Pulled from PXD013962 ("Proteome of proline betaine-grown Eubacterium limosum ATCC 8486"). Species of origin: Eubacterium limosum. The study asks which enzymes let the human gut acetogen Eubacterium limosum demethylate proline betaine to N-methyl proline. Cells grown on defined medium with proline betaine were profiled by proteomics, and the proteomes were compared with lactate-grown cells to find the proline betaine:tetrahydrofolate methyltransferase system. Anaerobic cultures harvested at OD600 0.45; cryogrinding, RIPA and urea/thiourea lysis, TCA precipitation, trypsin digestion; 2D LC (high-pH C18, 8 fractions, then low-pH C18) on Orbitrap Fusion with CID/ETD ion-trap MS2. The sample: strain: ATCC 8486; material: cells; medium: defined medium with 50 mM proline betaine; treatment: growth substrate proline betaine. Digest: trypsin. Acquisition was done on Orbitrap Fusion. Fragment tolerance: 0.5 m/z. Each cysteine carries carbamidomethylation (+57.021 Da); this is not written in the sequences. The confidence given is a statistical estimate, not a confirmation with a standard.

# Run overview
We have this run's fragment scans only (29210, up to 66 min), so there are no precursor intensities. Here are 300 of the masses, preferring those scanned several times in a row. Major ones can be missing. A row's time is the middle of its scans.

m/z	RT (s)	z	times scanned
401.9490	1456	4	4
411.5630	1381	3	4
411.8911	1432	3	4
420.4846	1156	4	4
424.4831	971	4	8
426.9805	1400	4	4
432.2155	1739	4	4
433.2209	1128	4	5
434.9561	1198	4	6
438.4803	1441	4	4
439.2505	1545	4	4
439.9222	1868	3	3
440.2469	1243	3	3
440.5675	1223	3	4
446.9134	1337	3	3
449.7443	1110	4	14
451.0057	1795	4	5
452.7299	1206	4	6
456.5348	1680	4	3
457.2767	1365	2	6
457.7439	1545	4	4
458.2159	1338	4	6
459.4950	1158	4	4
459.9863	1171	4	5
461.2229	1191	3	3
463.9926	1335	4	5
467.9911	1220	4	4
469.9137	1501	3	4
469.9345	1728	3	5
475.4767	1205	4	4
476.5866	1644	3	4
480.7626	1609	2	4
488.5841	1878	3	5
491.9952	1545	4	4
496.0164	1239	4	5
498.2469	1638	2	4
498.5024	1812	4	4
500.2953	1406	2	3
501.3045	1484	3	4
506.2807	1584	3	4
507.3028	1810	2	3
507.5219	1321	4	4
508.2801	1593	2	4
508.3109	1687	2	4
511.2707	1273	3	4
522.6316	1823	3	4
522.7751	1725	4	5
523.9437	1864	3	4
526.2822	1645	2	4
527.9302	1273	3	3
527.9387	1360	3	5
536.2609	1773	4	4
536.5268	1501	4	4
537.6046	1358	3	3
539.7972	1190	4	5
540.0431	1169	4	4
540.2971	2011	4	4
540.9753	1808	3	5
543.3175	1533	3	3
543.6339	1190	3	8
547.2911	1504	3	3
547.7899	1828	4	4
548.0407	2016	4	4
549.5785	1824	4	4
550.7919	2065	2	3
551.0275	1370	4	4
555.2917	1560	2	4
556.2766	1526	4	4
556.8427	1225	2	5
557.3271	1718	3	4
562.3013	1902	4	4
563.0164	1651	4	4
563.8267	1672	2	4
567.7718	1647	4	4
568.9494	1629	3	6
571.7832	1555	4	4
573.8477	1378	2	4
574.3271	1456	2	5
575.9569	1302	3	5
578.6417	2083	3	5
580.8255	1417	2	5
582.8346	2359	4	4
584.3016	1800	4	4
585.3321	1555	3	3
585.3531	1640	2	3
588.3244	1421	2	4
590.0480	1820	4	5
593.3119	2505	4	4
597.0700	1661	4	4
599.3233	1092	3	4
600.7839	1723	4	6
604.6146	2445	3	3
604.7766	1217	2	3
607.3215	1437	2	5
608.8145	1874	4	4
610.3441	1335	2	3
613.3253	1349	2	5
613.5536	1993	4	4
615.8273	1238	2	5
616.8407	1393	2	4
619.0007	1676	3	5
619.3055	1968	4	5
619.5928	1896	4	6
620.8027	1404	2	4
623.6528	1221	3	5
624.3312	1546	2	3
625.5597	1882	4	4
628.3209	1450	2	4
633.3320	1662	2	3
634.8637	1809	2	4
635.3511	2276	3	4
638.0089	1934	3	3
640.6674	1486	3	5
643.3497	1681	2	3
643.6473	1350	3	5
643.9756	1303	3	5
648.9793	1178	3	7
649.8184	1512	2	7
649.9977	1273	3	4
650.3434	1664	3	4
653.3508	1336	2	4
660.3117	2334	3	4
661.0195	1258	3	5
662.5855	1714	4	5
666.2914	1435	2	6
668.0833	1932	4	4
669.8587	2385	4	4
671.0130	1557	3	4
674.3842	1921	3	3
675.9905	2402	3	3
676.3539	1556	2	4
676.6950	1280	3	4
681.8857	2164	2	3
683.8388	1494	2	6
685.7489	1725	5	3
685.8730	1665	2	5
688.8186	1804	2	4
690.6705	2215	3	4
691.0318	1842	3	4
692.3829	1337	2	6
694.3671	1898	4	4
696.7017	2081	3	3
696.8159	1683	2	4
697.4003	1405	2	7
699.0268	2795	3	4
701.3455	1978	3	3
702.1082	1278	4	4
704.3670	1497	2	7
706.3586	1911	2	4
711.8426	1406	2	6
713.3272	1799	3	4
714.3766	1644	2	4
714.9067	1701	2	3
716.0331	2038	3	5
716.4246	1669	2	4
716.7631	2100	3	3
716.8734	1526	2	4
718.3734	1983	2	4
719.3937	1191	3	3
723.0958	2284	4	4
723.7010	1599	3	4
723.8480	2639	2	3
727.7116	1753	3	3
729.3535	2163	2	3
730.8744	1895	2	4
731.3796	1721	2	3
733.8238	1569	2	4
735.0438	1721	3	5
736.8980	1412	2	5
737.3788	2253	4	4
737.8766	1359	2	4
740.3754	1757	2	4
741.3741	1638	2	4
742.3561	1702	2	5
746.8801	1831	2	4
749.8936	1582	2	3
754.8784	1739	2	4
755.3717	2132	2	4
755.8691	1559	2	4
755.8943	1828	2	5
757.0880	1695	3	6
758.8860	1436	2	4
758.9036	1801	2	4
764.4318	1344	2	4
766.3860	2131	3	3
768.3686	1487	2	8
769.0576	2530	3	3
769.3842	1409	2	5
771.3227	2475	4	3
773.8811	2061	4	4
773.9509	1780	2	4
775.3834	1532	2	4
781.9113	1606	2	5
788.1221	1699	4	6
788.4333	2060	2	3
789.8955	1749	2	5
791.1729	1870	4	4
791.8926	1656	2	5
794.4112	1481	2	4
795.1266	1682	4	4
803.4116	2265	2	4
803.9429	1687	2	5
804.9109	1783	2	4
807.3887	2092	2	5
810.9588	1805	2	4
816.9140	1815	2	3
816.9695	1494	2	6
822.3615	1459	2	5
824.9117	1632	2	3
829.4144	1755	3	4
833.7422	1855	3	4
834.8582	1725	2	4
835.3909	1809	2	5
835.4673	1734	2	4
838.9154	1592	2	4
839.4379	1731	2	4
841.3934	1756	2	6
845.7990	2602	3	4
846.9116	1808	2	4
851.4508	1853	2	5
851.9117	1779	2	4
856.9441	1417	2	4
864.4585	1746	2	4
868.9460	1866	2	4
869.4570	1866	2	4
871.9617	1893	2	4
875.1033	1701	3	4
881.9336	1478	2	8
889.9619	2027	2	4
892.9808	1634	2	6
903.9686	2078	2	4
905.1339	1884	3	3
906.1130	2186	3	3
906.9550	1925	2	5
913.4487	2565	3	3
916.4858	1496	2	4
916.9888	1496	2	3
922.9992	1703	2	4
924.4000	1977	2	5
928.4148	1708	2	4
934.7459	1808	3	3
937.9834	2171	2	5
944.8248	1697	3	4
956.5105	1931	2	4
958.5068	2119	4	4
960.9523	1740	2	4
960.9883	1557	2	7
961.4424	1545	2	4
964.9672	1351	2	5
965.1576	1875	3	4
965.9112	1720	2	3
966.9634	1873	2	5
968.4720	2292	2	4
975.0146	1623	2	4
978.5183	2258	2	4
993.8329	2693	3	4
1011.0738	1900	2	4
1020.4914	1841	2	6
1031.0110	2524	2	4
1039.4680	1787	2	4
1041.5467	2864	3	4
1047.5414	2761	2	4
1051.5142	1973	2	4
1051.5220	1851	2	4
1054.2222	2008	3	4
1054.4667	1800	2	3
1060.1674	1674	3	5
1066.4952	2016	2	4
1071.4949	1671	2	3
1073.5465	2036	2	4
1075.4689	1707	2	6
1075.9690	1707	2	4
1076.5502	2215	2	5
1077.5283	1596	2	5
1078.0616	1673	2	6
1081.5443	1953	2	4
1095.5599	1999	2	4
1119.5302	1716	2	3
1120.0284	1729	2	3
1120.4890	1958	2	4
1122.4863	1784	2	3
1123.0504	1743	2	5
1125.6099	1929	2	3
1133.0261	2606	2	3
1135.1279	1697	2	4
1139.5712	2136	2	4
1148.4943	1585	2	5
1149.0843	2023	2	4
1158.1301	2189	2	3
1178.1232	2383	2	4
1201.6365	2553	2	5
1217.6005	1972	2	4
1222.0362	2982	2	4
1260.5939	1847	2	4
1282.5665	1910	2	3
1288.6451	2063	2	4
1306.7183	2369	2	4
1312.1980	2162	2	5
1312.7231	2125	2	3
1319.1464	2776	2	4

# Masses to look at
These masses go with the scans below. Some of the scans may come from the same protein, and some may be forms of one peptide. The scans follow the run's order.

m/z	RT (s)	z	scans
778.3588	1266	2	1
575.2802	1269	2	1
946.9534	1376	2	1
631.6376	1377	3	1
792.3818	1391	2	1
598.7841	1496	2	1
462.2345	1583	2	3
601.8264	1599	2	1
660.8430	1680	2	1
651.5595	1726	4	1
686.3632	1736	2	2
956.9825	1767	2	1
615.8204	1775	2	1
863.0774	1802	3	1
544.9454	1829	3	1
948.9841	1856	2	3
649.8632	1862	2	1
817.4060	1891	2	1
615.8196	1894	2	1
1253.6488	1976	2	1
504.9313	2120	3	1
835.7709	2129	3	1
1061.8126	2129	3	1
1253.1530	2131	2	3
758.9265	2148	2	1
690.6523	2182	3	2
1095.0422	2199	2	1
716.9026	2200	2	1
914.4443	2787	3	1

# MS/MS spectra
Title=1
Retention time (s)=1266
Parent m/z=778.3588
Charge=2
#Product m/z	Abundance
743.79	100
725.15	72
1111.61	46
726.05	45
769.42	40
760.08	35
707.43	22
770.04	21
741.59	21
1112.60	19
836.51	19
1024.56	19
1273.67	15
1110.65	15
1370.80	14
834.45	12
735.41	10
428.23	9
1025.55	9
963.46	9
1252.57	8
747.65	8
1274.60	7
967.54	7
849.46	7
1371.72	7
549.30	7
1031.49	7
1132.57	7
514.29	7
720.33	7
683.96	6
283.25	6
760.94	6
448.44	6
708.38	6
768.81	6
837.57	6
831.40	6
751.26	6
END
Explained peaks:
mz,ion
448.44,y4
549.30,y5 +T
707.43,y7 +GT
836.51,y8 +E
967.54,y9 +M
1024.56,y10 +G
1111.61,y11 +S
720.33,b7
849.46,b8 +E
428.23,b4-NH3
514.29,b5-H2O
831.40,b8-H2O
769.42,precursor-H2O^2+
708.38,y7 iso1
837.57,y8 iso1
1025.55,y10 iso1
1112.60,y11 iso1
Leading candidate: ESEVSGMEGTTTTVK (prob. 99%)
From: DUF1934 domain-containing protein (PTZ04_17240, A0ABT5USS2)

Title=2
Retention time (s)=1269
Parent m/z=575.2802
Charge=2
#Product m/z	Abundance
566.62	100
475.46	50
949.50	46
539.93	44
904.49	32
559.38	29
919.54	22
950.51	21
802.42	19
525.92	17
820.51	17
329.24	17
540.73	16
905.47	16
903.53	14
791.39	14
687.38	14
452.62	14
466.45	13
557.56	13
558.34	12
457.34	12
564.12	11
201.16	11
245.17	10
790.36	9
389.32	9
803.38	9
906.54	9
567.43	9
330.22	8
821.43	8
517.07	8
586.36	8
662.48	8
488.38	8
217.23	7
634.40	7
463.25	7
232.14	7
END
Explained peaks:
mz,ion
329.24,y3 +GPR
457.34,y4 +Q
586.36,y5 +E
687.38,y6 +T
802.42,y7 +D
949.50,y8 +F
475.46,y8^2+
525.92,y9^2+ +T
201.16,b2 +VT
463.25,b4 +FD
821.43,b7 +TEQ
466.45,y8-H2O^2+
566.62,precursor-H2O^2+
950.51,y8 iso1
Leading candidate: VTFDTEQGPR (prob. 99%)
From: Cold-shock protein (B2M23_06330, A0AAC9QSY1)

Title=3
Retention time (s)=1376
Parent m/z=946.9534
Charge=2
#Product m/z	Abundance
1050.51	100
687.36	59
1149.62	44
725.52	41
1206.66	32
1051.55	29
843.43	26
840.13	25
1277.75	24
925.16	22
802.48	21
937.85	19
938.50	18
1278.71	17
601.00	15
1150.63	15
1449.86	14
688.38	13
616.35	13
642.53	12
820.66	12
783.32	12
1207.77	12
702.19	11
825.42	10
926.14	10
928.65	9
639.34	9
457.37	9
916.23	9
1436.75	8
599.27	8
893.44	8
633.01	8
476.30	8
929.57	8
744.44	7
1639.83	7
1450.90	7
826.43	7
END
Against scan 2, the neutral mass is about 743.35 Da heavier. The peaks in common include scan 2's y4, y6 and y7. Moved by the same mass: scan 2's b4 to 1206.66 (b11 here).
Explained peaks:
mz,ion
457.37,y4
687.36,y6 +TE
802.48,y7 +D
1050.51,y9 +TF
1149.62,y10 +V
1277.75,y11 +K
639.34,y11^2+
1449.86,y13 +GD
725.52,y13^2+
840.13,y15^2+ +ND
616.35,b6
744.44,b7 +K
843.43,b8 +V
1206.66,b11 +TFD
1436.75,b13 +TE
599.27,b6-NH3
825.42,b8-H2O
937.85,precursor-H2O^2+
688.38,y6 iso1
1051.55,y9 iso1
1150.63,y10 iso1
1207.77,b11 iso1
1278.71,y11 iso1
1450.90,y13 iso1
Leading candidate: TLNDGDKVTFDTEQGPR (prob. 99%)
From: Cold-shock protein (B2M23_06330, A0AAC9QSY1)

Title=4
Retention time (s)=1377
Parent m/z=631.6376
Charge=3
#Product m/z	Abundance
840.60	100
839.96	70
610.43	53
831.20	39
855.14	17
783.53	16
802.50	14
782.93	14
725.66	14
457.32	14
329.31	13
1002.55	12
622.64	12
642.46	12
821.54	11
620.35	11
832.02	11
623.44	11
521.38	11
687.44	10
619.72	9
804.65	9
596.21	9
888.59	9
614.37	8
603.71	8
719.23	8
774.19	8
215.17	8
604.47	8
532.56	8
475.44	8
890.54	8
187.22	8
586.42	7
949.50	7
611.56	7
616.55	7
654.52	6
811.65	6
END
The same neutral mass as scan 3, in a different charge state and at about the same time. Shared peaks include scan 3's b6, y4, y6, y7, y13^2+ and y15^2+.
Explained peaks:
mz,ion
457.32,y4
586.42,y5 +E
687.44,y6 +T
802.50,y7 +D
949.50,y8 +F
475.44,y8^2+
725.66,y13^2+
839.96,y15^2+ +ND
215.17,b2 +TL
616.55,b6
603.71,b11^2+
654.52,b12^2+ +T
719.23,b13^2+ +E
811.65,b15^2+ +QG
831.20,y15-H2O^2+
187.22,a2
329.31,y3 or b3
774.19,b14-H2O^2+ or y14-H2O^2+
782.93,y14^2+ or b14^2+
Leading candidate: TLNDGDKVTFDTEQGPR (prob. 99%)
From: Cold-shock protein (B2M23_06330, A0AAC9QSY1)

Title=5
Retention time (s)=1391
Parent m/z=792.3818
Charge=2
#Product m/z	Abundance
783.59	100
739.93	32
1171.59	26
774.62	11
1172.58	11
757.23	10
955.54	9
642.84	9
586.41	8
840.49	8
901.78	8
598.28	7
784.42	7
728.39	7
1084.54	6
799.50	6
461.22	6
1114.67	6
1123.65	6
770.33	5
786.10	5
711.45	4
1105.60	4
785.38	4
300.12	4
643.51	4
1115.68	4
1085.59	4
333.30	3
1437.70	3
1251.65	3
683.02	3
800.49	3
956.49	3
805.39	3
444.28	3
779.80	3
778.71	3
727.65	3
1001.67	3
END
Explained peaks:
mz,ion
333.30,y3 +GEK
461.22,y4 +Q
598.28,y5 +H
711.45,y6 +L
840.49,y7 +E
955.54,y8 +D
1084.54,y9 +E
1171.59,y10 +S
586.41,y10^2+
642.84,y11^2+ +I
300.12,b3 +EGL
1123.65,b10
1251.65,b11 +Q
444.28,y4-NH3
1105.60,b10-H2O
783.59,precursor-H2O^2+
956.49,y8 iso1
1085.59,y9 iso1
1172.58,y10 iso1
Leading candidate: EGLISEDELHQGEK (prob. 99%)
From: Ribosome-recycling factor (frr, A0AAC9QXQ1)

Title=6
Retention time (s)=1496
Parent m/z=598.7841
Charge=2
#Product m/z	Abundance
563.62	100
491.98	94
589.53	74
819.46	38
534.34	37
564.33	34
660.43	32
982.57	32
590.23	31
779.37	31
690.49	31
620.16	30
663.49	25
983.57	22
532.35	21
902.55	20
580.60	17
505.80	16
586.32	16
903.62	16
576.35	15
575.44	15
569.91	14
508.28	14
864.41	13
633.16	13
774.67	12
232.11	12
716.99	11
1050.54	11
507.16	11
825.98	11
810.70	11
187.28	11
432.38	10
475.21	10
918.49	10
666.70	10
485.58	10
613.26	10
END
Explained peaks:
mz,ion
534.34,y4
690.49,y6 +GV
819.46,y7 +E
982.57,y8 +Y
491.98,y8^2+
507.16,b4
564.33,b5 +G
663.49,b6 +V
1050.54,b9 +NLC
532.35,y9-H2O^2+
187.28,a2
589.53,precursor-H2O^2+
983.57,y8 iso1
Leading candidate: DVYEGVNLCK (prob. 99%)
From: Cobalamin-dependent protein (B2M23_03720, A0AAC9QS86)

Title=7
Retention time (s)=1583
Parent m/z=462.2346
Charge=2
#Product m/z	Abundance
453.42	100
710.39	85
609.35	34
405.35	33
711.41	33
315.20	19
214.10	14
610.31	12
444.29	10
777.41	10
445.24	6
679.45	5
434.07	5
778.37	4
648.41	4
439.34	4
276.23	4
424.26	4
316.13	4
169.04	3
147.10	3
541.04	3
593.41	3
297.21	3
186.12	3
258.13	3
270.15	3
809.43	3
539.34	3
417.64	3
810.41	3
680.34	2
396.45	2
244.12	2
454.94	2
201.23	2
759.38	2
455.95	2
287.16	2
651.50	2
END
Explained peaks:
mz,ion
147.10,y1 +K
276.23,y2 +E
609.35,y4 +FW
710.39,y5 +T
809.43,y6 +V
405.35,y6^2+
214.10,b3 +GGV
315.20,b4 +T
648.41,b6 +FW
777.41,b7 +E
258.13,y2-H2O
297.21,b4-H2O
759.38,b7-H2O
186.12,a3
444.29,b5-H2O or y3-H2O
453.42,precursor-H2O^2+
610.31,y4 iso1
711.41,y5 iso1
778.37,b7 iso1
Leading candidate: GGVTFWEK (prob. 99%)
From: Rhodanese-like domain-containing protein (B2M23_06705, A0AAC9W2U4)

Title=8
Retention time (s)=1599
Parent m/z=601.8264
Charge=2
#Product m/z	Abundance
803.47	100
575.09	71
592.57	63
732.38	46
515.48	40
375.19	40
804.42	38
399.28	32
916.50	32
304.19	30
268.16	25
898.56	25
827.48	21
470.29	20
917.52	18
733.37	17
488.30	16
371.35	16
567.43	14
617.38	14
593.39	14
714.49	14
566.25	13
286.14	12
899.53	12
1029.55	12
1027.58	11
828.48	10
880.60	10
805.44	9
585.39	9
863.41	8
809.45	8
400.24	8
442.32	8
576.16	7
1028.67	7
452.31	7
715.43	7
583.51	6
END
Explained peaks:
mz,ion
304.19,y2 +ER
375.19,y3 +A
488.30,y4 +I
617.38,y5 +E
732.38,y6 +D
803.47,y7 +A
916.50,y8 +I
1029.55,y9 +L
515.48,y9^2+
399.28,b4
470.29,b5 +A
585.39,b6 +D
714.49,b7 +E
827.48,b8 +I
898.56,b9 +A
1027.58,b10 +E
268.16,b3-H2O
452.31,b5-H2O
567.43,b6-H2O
809.45,b8-H2O
880.60,b9-H2O
371.35,a4
442.32,a5
286.14,b3 or y2-H2O
592.57,precursor-H2O^2+
400.24,b4 iso1
733.37,y6 iso1
804.42,y7 iso1
828.48,b8 iso1
899.53,b9 iso1
917.52,y8 iso1
1028.67,b10 iso1
Leading candidate: ATLIADEIAER isolated at M+1 (prob. 90%)
From: Pyruvate, phosphate dikinase (B2M23_15665, A0AAC9QWD3)

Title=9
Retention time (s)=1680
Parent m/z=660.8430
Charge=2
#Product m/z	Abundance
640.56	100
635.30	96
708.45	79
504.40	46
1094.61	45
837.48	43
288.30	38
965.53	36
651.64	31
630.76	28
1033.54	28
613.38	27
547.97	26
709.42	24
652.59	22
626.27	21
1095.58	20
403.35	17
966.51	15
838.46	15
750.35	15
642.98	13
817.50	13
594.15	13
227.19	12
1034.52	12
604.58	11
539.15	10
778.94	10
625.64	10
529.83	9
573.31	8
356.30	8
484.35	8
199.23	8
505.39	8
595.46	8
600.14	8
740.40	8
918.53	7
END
Explained peaks:
mz,ion
288.30,y2 +LR
403.35,y3 +D
504.40,y4 +T
708.45,y6 +GF
837.48,y7 +E
965.53,y8 +Q
1094.61,y9 +E
547.97,y9^2+
604.58,y10^2+ +L
227.19,b2 +LL
356.30,b3 +E
484.35,b4 +Q
613.38,b5 +E
817.50,b7 +GF
918.53,b8 +T
1033.54,b9 +D
199.23,a2
505.39,y4 iso1
709.42,y6 iso1
838.46,y7 iso1
966.51,y8 iso1
1034.52,b9 iso1
1095.58,y9 iso1
Leading candidate: LLEQEGFTDLR (prob. 99%)
From: Rhodanese-like domain-containing protein (B2M23_06705, A0AAC9W2U4)

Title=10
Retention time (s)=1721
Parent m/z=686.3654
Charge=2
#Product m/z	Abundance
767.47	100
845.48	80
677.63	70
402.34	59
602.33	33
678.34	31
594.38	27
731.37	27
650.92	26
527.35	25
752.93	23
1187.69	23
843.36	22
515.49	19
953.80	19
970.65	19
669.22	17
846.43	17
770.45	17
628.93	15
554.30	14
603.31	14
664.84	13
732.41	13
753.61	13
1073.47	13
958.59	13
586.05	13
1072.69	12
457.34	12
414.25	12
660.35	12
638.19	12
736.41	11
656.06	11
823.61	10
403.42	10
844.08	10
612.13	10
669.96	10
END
Explained peaks:
mz,ion
402.34,y4
515.49,y5 +L
602.33,y6 +S
731.37,y7 +E
845.48,y8 +N
958.59,y9 +L
1187.69,y11 +NN(deam)
594.38,y11^2+
650.92,y12^2+ +L
414.25,b4
527.35,b5 +L
770.45,b7 +NE
970.65,b9 +SL
677.63,precursor-H2O^2+
678.34,precursor-NH3^2+
403.42,y4 iso1
603.31,y6 iso1
732.41,y7 iso1
846.43,y8 iso1
Leading candidate: ALNN(deam)LNESLGGLR (prob. 60%); or ALN(deam)NLNESLGGLR (prob. 40%)
These differ only in where the modification sits.
From: Ribosome-recycling factor (frr, A0AAC9QXQ1)

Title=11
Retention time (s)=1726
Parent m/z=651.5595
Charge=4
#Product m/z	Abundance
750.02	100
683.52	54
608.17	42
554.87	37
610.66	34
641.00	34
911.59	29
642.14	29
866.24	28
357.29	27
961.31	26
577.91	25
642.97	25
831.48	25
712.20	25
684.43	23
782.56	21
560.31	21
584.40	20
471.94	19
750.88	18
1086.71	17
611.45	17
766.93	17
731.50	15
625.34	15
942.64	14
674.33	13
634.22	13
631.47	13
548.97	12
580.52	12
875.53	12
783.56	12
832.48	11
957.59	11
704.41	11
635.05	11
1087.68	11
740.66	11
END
Explained peaks:
mz,ion
357.29,y3 +PLK
584.40,y5 +NI
683.52,y6 +V
782.56,y7 +V
942.64,y8 +C
471.94,y8^2+
766.93,b12^2+
831.48,b13^2+ +E
554.87,b13^3+
911.59,b14^2+ +C
608.17,b14^3+
961.31,b15^2+ +V
641.00,b15^3+
674.33,b16^3+ +V
712.20,b17^3+ +N
750.02,b18^3+ +I
684.43,y6 iso1
783.56,y7 iso1
Leading candidate: DKM(ox)EIHNEFEDQECVVNIPLK (prob. 90%)
From: Rhodanese-like domain-containing protein (B2M23_06705, A0AAC9W2U4)

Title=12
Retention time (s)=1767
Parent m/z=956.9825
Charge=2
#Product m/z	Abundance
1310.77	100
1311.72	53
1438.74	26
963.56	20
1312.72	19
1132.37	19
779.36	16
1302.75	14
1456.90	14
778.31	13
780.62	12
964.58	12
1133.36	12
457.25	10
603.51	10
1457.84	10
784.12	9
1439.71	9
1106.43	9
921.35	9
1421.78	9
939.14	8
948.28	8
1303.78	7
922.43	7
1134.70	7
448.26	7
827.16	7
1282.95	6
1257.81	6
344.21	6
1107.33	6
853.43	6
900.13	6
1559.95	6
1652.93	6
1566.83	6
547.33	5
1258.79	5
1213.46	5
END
Explained peaks:
mz,ion
547.33,y5
1213.46,y11
1310.77,y12 +P
1438.74,y13 +Q
1652.93,y15 +TI
827.16,y15^2+
603.51,b5
1421.78,y13-NH3
344.21,b3-H2O
457.25,b4-H2O
948.28,precursor-H2O^2+
1311.72,y12 iso1
1439.71,y13 iso1
Leading candidate: M(ox)ITIQPYDSTSISAIEK (prob. 90%)
From: Ribosome-recycling factor (frr, A0AAC9QXQ1)

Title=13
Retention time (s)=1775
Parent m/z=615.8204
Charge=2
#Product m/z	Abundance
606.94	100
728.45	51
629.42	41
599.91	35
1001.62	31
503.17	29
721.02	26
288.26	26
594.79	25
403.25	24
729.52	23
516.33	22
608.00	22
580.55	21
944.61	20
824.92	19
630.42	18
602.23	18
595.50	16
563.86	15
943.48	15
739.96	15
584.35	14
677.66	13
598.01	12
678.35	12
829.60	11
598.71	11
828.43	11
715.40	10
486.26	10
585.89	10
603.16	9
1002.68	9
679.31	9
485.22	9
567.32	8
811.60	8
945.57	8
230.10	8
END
Explained peaks:
mz,ion
288.26,y2 +IR
403.25,y3 +D
516.33,y4 +L
629.42,y5 +L
728.45,y6 +V
829.60,y7 +T
944.61,y8 +N(deam)
1001.62,y9 +G
230.10,b2 +ND
503.17,b5 +GN(deam)T
602.23,b6 +V
715.40,b7 +L
828.43,b8 +L
943.48,b9 +D
811.60,y7-H2O
485.22,b5-H2O
486.26,b5-NH3
606.94,precursor-H2O^2+
603.16,b6 iso1
630.42,y5 iso1
729.52,y6 iso1
945.57,y8 iso1
1002.68,y9 iso1
Leading candidate: NDGN(deam)TVLLDIR (prob. 95%)
From: Rhodanese-like domain-containing protein (B2M23_06705, A0AAC9W2U4)

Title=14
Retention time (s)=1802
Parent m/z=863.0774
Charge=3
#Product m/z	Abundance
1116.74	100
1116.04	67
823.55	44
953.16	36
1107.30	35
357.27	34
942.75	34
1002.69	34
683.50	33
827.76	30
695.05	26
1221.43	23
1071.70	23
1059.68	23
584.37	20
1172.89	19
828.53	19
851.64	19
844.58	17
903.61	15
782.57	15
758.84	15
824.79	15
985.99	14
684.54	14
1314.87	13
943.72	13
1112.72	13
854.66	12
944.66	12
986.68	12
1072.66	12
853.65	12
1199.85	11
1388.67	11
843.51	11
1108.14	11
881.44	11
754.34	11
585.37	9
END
Against scan 11, this peptide measures about 16.00 Da lighter. The peaks in common include that scan's y3, y5, y6, y7 and y8. Moved by the same mass, divided by the ion's charge: that scan's b12^2+ to 758.84, b13^2+ to 823.55, b14^2+ to 903.61, b15^2+ to 953.16.
Explained peaks:
mz,ion
357.27,y3 +PLK
584.37,y5 +NI
683.50,y6 +V
782.57,y7 +V
942.75,y8 +C
1071.70,y9 +E
985.99,y16^2+
1107.30,y18^2+ +EI
1172.89,y19^2+ +M
754.34,b6
1388.67,b11
695.05,b11^2+
758.84,b12^2+ +Q
823.55,b13^2+ +E
903.61,b14^2+ +C
953.16,b15^2+ +V
1002.69,b16^2+ +V
1059.68,b17^2+ +N
1116.04,b18^2+ +I
1221.43,b20^2+ +PL
851.64,y14-H2O^2+
585.37,y5 iso1
684.54,y6 iso1
943.72,y8 iso1
1072.66,y9 iso1
Leading candidate: DKMEIHNEFEDQECVVNIPLK (prob. 99%)
From: Rhodanese-like domain-containing protein (B2M23_06705, A0AAC9W2U4)

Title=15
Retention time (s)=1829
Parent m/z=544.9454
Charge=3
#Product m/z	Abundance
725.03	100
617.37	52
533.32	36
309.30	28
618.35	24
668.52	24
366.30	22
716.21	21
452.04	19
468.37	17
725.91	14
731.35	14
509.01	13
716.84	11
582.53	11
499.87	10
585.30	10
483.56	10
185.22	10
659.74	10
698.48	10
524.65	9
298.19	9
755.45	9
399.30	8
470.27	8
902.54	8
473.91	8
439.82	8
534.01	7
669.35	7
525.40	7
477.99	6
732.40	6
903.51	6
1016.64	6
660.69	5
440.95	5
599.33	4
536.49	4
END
Explained peaks:
mz,ion
617.37,y6
309.30,y6^2+
731.35,y7 +N
366.30,y7^2+
439.82,y8^2+ +F
468.37,y9^2+ +G
524.65,y10^2+ +L
582.53,y11^2+ +D
668.52,y13^2+ +TA
725.03,y14^2+ +L
185.22,b2 +AI
298.19,b3 +L
399.30,b4 +T
470.27,b5 +A
585.30,b6 +D
698.48,b7 +L
755.45,b8 +G
902.54,b9 +F
452.04,b9^2+
1016.64,b10 +N
509.01,b10^2+
599.33,y6-H2O
499.87,b10-H2O^2+
618.35,y6 iso1
732.40,y7 iso1
Leading candidate: AILTADLGFNPSNDGK (prob. 99%)
From: Ribosome-recycling factor (frr, A0AAC9QXQ1)

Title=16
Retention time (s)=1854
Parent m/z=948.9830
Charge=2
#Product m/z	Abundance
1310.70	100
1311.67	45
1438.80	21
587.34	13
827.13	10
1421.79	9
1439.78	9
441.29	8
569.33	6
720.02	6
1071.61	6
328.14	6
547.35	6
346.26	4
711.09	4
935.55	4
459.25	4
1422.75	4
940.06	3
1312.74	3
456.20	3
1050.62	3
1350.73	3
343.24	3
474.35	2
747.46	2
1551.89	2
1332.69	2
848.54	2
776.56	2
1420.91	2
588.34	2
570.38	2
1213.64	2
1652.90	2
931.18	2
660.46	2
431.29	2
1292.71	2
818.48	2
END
Relative to scan 12, this peptide measures about 16.00 Da lighter. Shared peaks include scan 12's y5, y11, y12, y13, y15 and y15^2+. Shifted by that mass: scan 12's b5 to 587.34.
Explained peaks:
mz,ion
547.35,y5
660.46,y6 +I
747.46,y7 +S
848.54,y8 +T
935.55,y9 +S
1050.62,y10 +D
1213.64,y11 +Y
1310.70,y12 +P
1438.80,y13 +Q
720.02,y13^2+
1551.89,y14 +I
1652.90,y15 +T
827.13,y15^2+
346.26,b3 +MIT
459.25,b4 +I
587.34,b5 +Q
1350.73,b12
1292.71,y12-H2O
1421.79,y13-NH3
711.09,y13-H2O^2+
328.14,b3-H2O
441.29,b4-H2O
569.33,b5-H2O
1332.69,b12-H2O
431.29,a4
940.06,precursor-H2O^2+
588.34,b5 iso1
1311.67,y12 iso1
1422.75,y13-NH3 iso1
1439.78,y13 iso1
Leading candidate: MITIQPYDSTSISAIEK (prob. 99%)
From: Ribosome-recycling factor (frr, A0AAC9QXQ1)

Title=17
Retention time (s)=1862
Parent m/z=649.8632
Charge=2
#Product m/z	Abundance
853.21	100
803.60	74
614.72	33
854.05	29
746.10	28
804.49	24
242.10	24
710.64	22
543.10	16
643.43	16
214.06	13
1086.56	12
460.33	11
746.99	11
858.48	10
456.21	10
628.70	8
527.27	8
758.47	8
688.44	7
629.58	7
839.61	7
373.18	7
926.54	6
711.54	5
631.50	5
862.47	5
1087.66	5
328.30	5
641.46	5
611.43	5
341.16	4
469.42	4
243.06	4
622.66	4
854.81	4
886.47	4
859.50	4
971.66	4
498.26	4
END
Explained peaks:
mz,ion
373.18,y3 +PEK
460.33,y4 +S
688.44,y6 +DI
858.48,y8 +GI
971.66,y9 +L
1086.56,y10 +D
328.30,b3 +VID
498.26,b5 +LG
611.43,b6 +I
839.61,b8 +DI
926.54,b9 +S
859.50,y8 iso1
1087.66,y10 iso1
Leading candidate: VIDLGIDISPEK (prob. 90%)
From: Cobalamin-dependent protein (B2M23_03720, A0AAC9QS86)

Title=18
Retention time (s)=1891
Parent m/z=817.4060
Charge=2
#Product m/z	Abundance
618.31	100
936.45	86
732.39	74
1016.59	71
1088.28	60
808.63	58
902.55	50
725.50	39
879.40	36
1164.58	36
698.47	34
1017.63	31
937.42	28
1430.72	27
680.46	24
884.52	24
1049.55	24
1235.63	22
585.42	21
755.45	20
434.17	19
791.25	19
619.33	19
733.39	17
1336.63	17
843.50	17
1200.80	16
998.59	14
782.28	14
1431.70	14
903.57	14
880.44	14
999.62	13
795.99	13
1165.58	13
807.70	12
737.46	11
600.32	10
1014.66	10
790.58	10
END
Relative to scan 15, this peptide measures about 0.98 Da heavier. Shared peaks include that scan's b6, b7, b8, b9, b10 and y14^2+.
Explained peaks:
mz,ion
434.17,y4
618.31,y6 +PS
732.39,y7 +N
879.40,y8 +F
936.45,y9 +G
1049.55,y10 +L
1164.58,y11 +D
1235.63,y12 +A
1336.63,y13 +T
725.50,y14^2+ +L
782.28,y15^2+ +I
585.42,b6
698.47,b7 +L
755.45,b8 +G
902.55,b9 +F
1016.59,b10 +N
1200.80,b12 +PS
1430.72,b14 +N(deam)D
600.32,y6-H2O
680.46,b7-H2O
737.46,b8-H2O
884.52,b9-H2O
998.59,b10-H2O
808.63,precursor-H2O^2+
619.33,y6 iso1
733.39,y7 iso1
880.44,y8 iso1
903.57,b9 iso1
937.42,y9 iso1
1017.63,b10 iso1
1165.58,y11 iso1
Leading candidate: AILTADLGFNPSN(deam)DGK (prob. 90%)
From: Ribosome-recycling factor (frr, A0AAC9QXQ1)

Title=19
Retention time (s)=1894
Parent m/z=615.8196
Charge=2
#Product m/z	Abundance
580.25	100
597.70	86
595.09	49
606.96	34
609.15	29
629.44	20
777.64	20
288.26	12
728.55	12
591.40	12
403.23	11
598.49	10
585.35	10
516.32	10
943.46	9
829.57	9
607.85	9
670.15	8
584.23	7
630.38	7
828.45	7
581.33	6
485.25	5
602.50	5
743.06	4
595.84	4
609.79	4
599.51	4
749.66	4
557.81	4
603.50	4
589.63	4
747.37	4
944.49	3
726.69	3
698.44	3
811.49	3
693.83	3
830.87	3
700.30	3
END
Same precursor as scan 13, but 2 min later. Shared peaks include that scan's b8, b9, y2, y3, y4, y5, y6 and y7.
Explained peaks:
mz,ion
288.26,y2 +IR
403.23,y3 +D
516.32,y4 +L
629.44,y5 +L
728.55,y6 +V
829.57,y7 +T
828.45,b8
943.46,b9 +D
485.25,b5-H2O
584.23,b6-H2O
585.35,b6-NH3
698.44,b7-NH3
606.96,precursor-H2O^2+
630.38,y5 iso1
Leading candidate: NDGN(deam)TVLLDIR (prob. 85%); or N(deam)DGNTVLLDIR (prob. 15%)
These differ only in where the modification sits.
From: Rhodanese-like domain-containing protein (B2M23_06705, A0AAC9W2U4)

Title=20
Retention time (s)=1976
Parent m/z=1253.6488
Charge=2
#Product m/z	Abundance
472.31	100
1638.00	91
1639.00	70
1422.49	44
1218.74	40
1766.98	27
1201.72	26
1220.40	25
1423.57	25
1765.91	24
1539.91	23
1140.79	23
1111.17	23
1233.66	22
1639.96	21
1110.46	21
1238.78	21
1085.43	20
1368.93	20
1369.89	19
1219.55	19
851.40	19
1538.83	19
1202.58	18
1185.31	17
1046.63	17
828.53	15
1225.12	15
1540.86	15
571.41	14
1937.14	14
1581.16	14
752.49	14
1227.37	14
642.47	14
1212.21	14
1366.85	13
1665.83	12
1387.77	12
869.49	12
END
Explained peaks:
mz,ion
472.31,y4
571.41,y5 +V
642.47,y6 +A
828.53,y8 +SV
1140.79,y11 +QLA
1368.93,y13 +IN(deam)
1638.00,y16 +PTA
1046.63,y20^2+
869.49,b8
1366.85,b13
1238.78,y12-NH3
851.40,b8-H2O
1233.66,b12-H2O
1110.46,a11
1765.91,b17 or y18
1369.89,y13 iso1
1639.00,y16 iso1
Leading candidate: VTVDYYGAPTAIN(deam)QLASVAVPEAR (prob. 90%)
From: Ribosome-recycling factor (frr, A0AAC9QXQ1)

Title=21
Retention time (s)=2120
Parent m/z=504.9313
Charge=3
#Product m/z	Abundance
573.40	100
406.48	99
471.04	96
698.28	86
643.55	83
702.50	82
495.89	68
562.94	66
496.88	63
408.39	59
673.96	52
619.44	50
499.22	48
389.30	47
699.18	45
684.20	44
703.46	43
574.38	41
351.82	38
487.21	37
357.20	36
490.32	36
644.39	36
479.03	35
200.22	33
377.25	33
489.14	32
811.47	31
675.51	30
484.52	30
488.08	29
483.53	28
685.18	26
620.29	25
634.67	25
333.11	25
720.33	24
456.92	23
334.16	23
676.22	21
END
Explained peaks:
mz,ion
389.30,y3 +LEK
573.40,y5 +AL
702.50,y6 +E
351.82,y6^2+
408.39,y7^2+ +L
643.55,y11^2+
357.20,b3 +NIE
698.28,b6 +PDE
811.47,b7 +L
406.48,b7^2+
471.04,b8^2+ +E
562.94,b10^2+ +AL
619.44,b11^2+ +L
684.20,b12^2+ +E
200.22,a2
499.22,precursor-H2O^3+
574.38,y5 iso1
699.18,b6 iso1
703.46,y6 iso1
Leading candidate: NIEPDELEALLEK (prob. 99%)
From: Rhodanese-like domain-containing protein (B2M23_06705, A0AAC9W2U4)

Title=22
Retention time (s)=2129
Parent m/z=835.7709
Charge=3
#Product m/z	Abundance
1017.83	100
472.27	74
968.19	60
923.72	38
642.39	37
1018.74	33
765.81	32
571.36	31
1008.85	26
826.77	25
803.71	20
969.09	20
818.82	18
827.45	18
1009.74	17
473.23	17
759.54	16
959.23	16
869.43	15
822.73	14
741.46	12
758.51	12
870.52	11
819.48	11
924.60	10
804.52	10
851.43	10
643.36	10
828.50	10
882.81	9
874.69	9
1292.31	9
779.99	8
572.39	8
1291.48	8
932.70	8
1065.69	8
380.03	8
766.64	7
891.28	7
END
Relative to scan 20, this peptide measures about 0.99 Da lighter. Shared peaks include scan 20's b8, y4, y5, y6 and y8.
Explained peaks:
mz,ion
472.27,y4
571.36,y5 +V
642.39,y6 +A
741.46,y7 +V
828.50,y8 +S
818.82,y16^2+
869.43,b8
932.70,b18^2+
968.19,b19^2+ +A
1017.83,b20^2+ +V
851.43,b8-H2O
923.72,b18-H2O^2+
959.23,b19-H2O^2+
882.81,y18^2+ or b17^2+
473.23,y4 iso1
572.39,y5 iso1
643.36,y6 iso1
Leading candidate: VTVDYYGAPTAINQLASVAVPEAR (prob. 90%)
From: Ribosome-recycling factor (frr, A0AAC9QXQ1)

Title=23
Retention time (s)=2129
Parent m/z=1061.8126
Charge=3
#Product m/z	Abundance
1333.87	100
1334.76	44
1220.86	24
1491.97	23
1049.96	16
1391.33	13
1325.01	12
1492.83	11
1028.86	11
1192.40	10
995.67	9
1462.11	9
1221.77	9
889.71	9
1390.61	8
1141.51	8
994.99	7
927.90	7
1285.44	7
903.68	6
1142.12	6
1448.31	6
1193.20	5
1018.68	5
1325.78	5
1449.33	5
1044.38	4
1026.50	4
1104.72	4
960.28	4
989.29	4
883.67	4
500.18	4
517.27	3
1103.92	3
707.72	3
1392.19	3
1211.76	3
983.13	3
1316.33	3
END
Explained peaks: none
Leading candidate: no peptide assigned

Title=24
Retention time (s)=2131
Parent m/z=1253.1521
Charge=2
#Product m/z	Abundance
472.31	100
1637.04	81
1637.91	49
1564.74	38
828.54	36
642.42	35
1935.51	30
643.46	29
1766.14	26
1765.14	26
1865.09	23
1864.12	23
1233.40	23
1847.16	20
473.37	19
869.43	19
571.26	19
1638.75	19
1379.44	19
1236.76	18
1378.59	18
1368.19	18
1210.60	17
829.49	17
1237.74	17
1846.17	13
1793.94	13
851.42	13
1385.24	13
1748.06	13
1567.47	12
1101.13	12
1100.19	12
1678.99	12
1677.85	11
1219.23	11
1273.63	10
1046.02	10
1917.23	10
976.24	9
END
The same neutral mass as scan 22, at another charge and at about the same time. Recurring here: scan 22's b8, y4, y5, y6 and y8.
Explained peaks:
mz,ion
472.31,y4
571.26,y5 +V
642.42,y6 +A
828.54,y8 +SV
1637.04,y16
1765.14,y18 +GA
1046.02,y20^2+ +YY
869.43,b8
1677.85,b16
1864.12,b18 +SV
1236.76,y12-H2O
851.42,b8-H2O
1846.17,b18-H2O
1847.16,b18-NH3
1917.23,b19-H2O
1748.06,y18-NH3 or b17-NH3
473.37,y4 iso1
829.49,y8 iso1
1237.74,y12-H2O iso1
1637.91,y16 iso1
1678.99,b16 iso1
1766.14,y18 iso1
1865.09,b18 iso1
Leading candidate: VTVDYYGAPTAINQLASVAVPEAR (prob. 90%)
From: Ribosome-recycling factor (frr, A0AAC9QXQ1)

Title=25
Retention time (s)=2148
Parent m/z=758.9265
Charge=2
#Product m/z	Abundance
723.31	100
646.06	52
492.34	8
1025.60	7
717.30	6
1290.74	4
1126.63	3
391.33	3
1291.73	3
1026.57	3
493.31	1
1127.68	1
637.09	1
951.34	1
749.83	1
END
Explained peaks:
mz,ion
391.33,y3 +PFK
492.34,y4 +T
1290.74,y11
646.06,y11^2+
1025.60,b9
1126.63,b10 +T
493.31,y4 iso1
1026.57,b9 iso1
1127.68,b10 iso1
1291.73,y11 iso1
Leading candidate: LLPSQLEMLTPFK (prob. 90%)
From: Rhodanese-like domain-containing protein (B2M23_06705, A0AAC9W2U4)

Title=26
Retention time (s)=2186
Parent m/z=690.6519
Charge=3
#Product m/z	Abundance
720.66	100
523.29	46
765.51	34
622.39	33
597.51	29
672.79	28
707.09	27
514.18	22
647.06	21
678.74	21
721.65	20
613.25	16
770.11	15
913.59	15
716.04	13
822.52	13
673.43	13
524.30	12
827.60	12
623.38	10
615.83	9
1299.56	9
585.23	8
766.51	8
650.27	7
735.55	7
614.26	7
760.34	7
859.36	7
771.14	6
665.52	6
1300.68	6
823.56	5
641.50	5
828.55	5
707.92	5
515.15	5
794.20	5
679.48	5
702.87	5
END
Explained peaks:
mz,ion
523.29,y5
622.39,y6 +V
735.55,y7 +I
822.52,y8 +S
597.51,y11^2+ +HFS
647.06,y12^2+ +V
720.66,y13^2+ +F
770.11,y14^2+ +V
827.60,y15^2+ +D
913.59,y17^2+ +GD
514.18,b5-H2O
613.25,b6-H2O
760.34,b7-H2O
859.36,b8-H2O
615.83,b11-H2O^2+
716.04,b13-H2O^2+
765.51,b14-H2O^2+
515.15,b5-H2O iso1
524.30,y5 iso1
614.26,b6-H2O iso1
623.38,y6 iso1
823.56,y8 iso1
Leading candidate: EDGDDVFVHFSSIVGDGFK (prob. 99%)
From: Cold-shock protein (B2M23_06330, A0AAC9QSY1)

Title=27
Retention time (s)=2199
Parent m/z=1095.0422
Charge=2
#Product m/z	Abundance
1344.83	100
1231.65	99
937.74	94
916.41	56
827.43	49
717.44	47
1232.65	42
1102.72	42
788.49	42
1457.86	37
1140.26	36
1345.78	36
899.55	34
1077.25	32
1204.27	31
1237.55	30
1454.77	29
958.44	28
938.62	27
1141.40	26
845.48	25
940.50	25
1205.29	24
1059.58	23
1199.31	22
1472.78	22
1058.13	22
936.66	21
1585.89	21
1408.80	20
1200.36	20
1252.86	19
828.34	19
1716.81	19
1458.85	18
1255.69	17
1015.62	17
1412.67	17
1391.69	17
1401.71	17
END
Explained peaks:
mz,ion
717.44,y7
788.49,y8 +A
916.41,y9 +Q
1015.62,y10 +V
1102.72,y11 +S
1231.65,y12 +E
1344.83,y13 +I
1457.86,y14 +I
1585.89,y15 +Q
1716.81,y16 +M
845.48,b8
958.44,b9 +I
1401.71,b13
1472.78,b14 +A
899.55,y9-NH3
827.43,b8-H2O
940.50,b9-H2O
1255.69,b12-H2O
1454.77,b14-H2O
1059.58,a10
1232.65,y12 iso1
1345.78,y13 iso1
1458.85,y14 iso1
Leading candidate: EGASQMQIIESVQAGLDEVGK (prob. 99%)
From: Cobalamin-dependent protein (B2M23_03720, A0AAC9QS86)

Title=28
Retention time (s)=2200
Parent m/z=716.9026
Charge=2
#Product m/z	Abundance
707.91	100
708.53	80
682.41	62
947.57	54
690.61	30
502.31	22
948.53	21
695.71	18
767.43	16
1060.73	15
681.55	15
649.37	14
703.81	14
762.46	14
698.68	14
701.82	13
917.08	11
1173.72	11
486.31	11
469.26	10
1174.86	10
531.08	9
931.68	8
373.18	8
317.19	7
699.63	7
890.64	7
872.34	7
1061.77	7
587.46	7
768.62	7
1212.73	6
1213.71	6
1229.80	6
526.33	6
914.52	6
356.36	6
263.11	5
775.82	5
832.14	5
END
Explained peaks:
mz,ion
317.19,y3 +LGK
502.31,y5 +GQ
649.37,y6 +F
762.46,y7 +L
890.64,y8 +Q
947.57,y9 +G
1060.73,y10 +I
531.08,y10^2+
1173.72,y11 +L
587.46,y11^2+
373.18,b3 +QML
486.31,b4 +I
931.68,b8
1229.80,b11 +GQL
356.36,b3-NH3
469.26,b4-NH3
526.33,b5-NH3
767.43,b7-NH3
914.52,b8-NH3
1212.73,b11-NH3
707.91,precursor-H2O^2+
768.62,b7-NH3 iso1
948.53,y9 iso1
1061.77,y10 iso1
1174.86,y11 iso1
Leading candidate: QMLIGQLFGQLGK (prob. 99%)
From: Acetyltransferase (B2M23_19590, A0AAC9QXW9)

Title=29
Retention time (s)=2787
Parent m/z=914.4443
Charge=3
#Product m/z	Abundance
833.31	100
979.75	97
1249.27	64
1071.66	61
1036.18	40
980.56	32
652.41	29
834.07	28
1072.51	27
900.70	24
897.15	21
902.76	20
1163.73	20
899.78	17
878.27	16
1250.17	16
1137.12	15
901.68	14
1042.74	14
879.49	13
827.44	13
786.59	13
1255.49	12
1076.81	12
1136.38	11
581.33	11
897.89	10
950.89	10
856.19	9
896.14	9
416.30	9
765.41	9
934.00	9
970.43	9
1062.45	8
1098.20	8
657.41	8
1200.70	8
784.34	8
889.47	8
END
Explained peaks:
mz,ion
900.70,y15^2+
950.89,y16^2+ +T
979.75,y17^2+ +G
1036.18,y18^2+ +I
1071.66,y19^2+ +A
1136.38,y20^2+ +E
1200.70,y21^2+ +E
1249.27,y22^2+ +P
833.31,y22^3+
581.33,b5-H2O
652.41,b6-H2O
765.41,b7-H2O
Leading candidate: ENPEEAIGTILLCTIECDLHDIGK isolated at M+1 (prob. 90%)
From: Cobalamin-dependent protein (B2M23_03720, A0AAC9QS86)

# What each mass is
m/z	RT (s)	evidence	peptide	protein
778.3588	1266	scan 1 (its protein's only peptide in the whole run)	ESEVSGMEGTTTTVK	DUF1934 domain-containing protein (A0ABT5USS2) (rests on one peptide)
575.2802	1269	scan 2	VTFDTEQGPR	Cold-shock protein (A0AAC9QSY1)
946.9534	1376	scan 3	TLNDGDKVTFDTEQGPR	Cold-shock protein (A0AAC9QSY1)
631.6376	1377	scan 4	TLNDGDKVTFDTEQGPR	Cold-shock protein (A0AAC9QSY1)
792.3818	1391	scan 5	EGLISEDELHQGEK	frr
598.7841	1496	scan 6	DVYEGVNLCK	Cobalamin-dependent protein (A0AAC9QS86)
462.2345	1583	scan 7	GGVTFWEK	Rhodanese-like domain-containing protein (A0AAC9W2U4)
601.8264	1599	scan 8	ATLIADEIAER isolated at M+1	Pyruvate, phosphate dikinase (A0AAC9QWD3)
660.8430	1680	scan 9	LLEQEGFTDLR	Rhodanese-like domain-containing protein (A0AAC9W2U4)
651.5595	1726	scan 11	DKM(ox)EIHNEFEDQECVVNIPLK	Rhodanese-like domain-containing protein (A0AAC9W2U4)
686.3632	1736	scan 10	ALNN(deam)LNESLGGLR (site uncertain)	frr
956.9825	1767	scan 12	M(ox)ITIQPYDSTSISAIEK	frr
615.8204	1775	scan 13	NDGN(deam)TVLLDIR	Rhodanese-like domain-containing protein (A0AAC9W2U4)
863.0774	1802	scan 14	DKMEIHNEFEDQECVVNIPLK	Rhodanese-like domain-containing protein (A0AAC9W2U4)
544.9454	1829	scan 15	AILTADLGFNPSNDGK	frr
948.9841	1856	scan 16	MITIQPYDSTSISAIEK	frr
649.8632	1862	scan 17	VIDLGIDISPEK	Cobalamin-dependent protein (A0AAC9QS86)
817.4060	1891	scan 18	AILTADLGFNPSN(deam)DGK	frr
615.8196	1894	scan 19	NDGN(deam)TVLLDIR (site uncertain)	Rhodanese-like domain-containing protein (A0AAC9W2U4)
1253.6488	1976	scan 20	VTVDYYGAPTAIN(deam)QLASVAVPEAR	frr
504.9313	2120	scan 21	NIEPDELEALLEK	Rhodanese-like domain-containing protein (A0AAC9W2U4)
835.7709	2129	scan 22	VTVDYYGAPTAINQLASVAVPEAR	frr
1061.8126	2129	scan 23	unassigned	-
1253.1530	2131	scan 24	VTVDYYGAPTAINQLASVAVPEAR	frr
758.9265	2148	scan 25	LLPSQLEMLTPFK	Rhodanese-like domain-containing protein (A0AAC9W2U4)
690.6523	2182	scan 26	EDGDDVFVHFSSIVGDGFK	Cold-shock protein (A0AAC9QSY1)
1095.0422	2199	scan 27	EGASQMQIIESVQAGLDEVGK	Cobalamin-dependent protein (A0AAC9QS86)
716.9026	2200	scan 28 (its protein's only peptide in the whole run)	QMLIGQLFGQLGK	Acetyltransferase (A0AAC9QXW9) (rests on one peptide)
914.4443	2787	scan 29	ENPEEAIGTILLCTIECDLHDIGK isolated at M+1	Cobalamin-dependent protein (A0AAC9QS86)

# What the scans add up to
- Scans 2, 3, 4 and 26: 3 peptides of Cold-shock protein (B2M23_06330, A0AAC9QSY1). These scans cover residues 21-56 of its 66 residues.
- Scans 5, 10, 12, 15, 16, 18, 20, 22 and 24: 5 peptides of Ribosome-recycling factor (frr, A0AAC9QXQ1). These scans cover residues 16-28, 40-96 and 145-158 of its 185 residues.
- Scans 6, 17, 27 and 29: 4 peptides of Cobalamin-dependent protein (B2M23_03720, A0AAC9QS86). These scans cover residues 27-47, 80-103, 117-128 and 195-204 of its 215 residues.
- Scans 7, 9, 11, 13, 14, 19, 21 and 25: 6 peptides of Rhodanese-like domain-containing protein (B2M23_06705, A0AAC9W2U4). These scans cover residues 7-64, 84-94 and 98-105 of its 109 residues.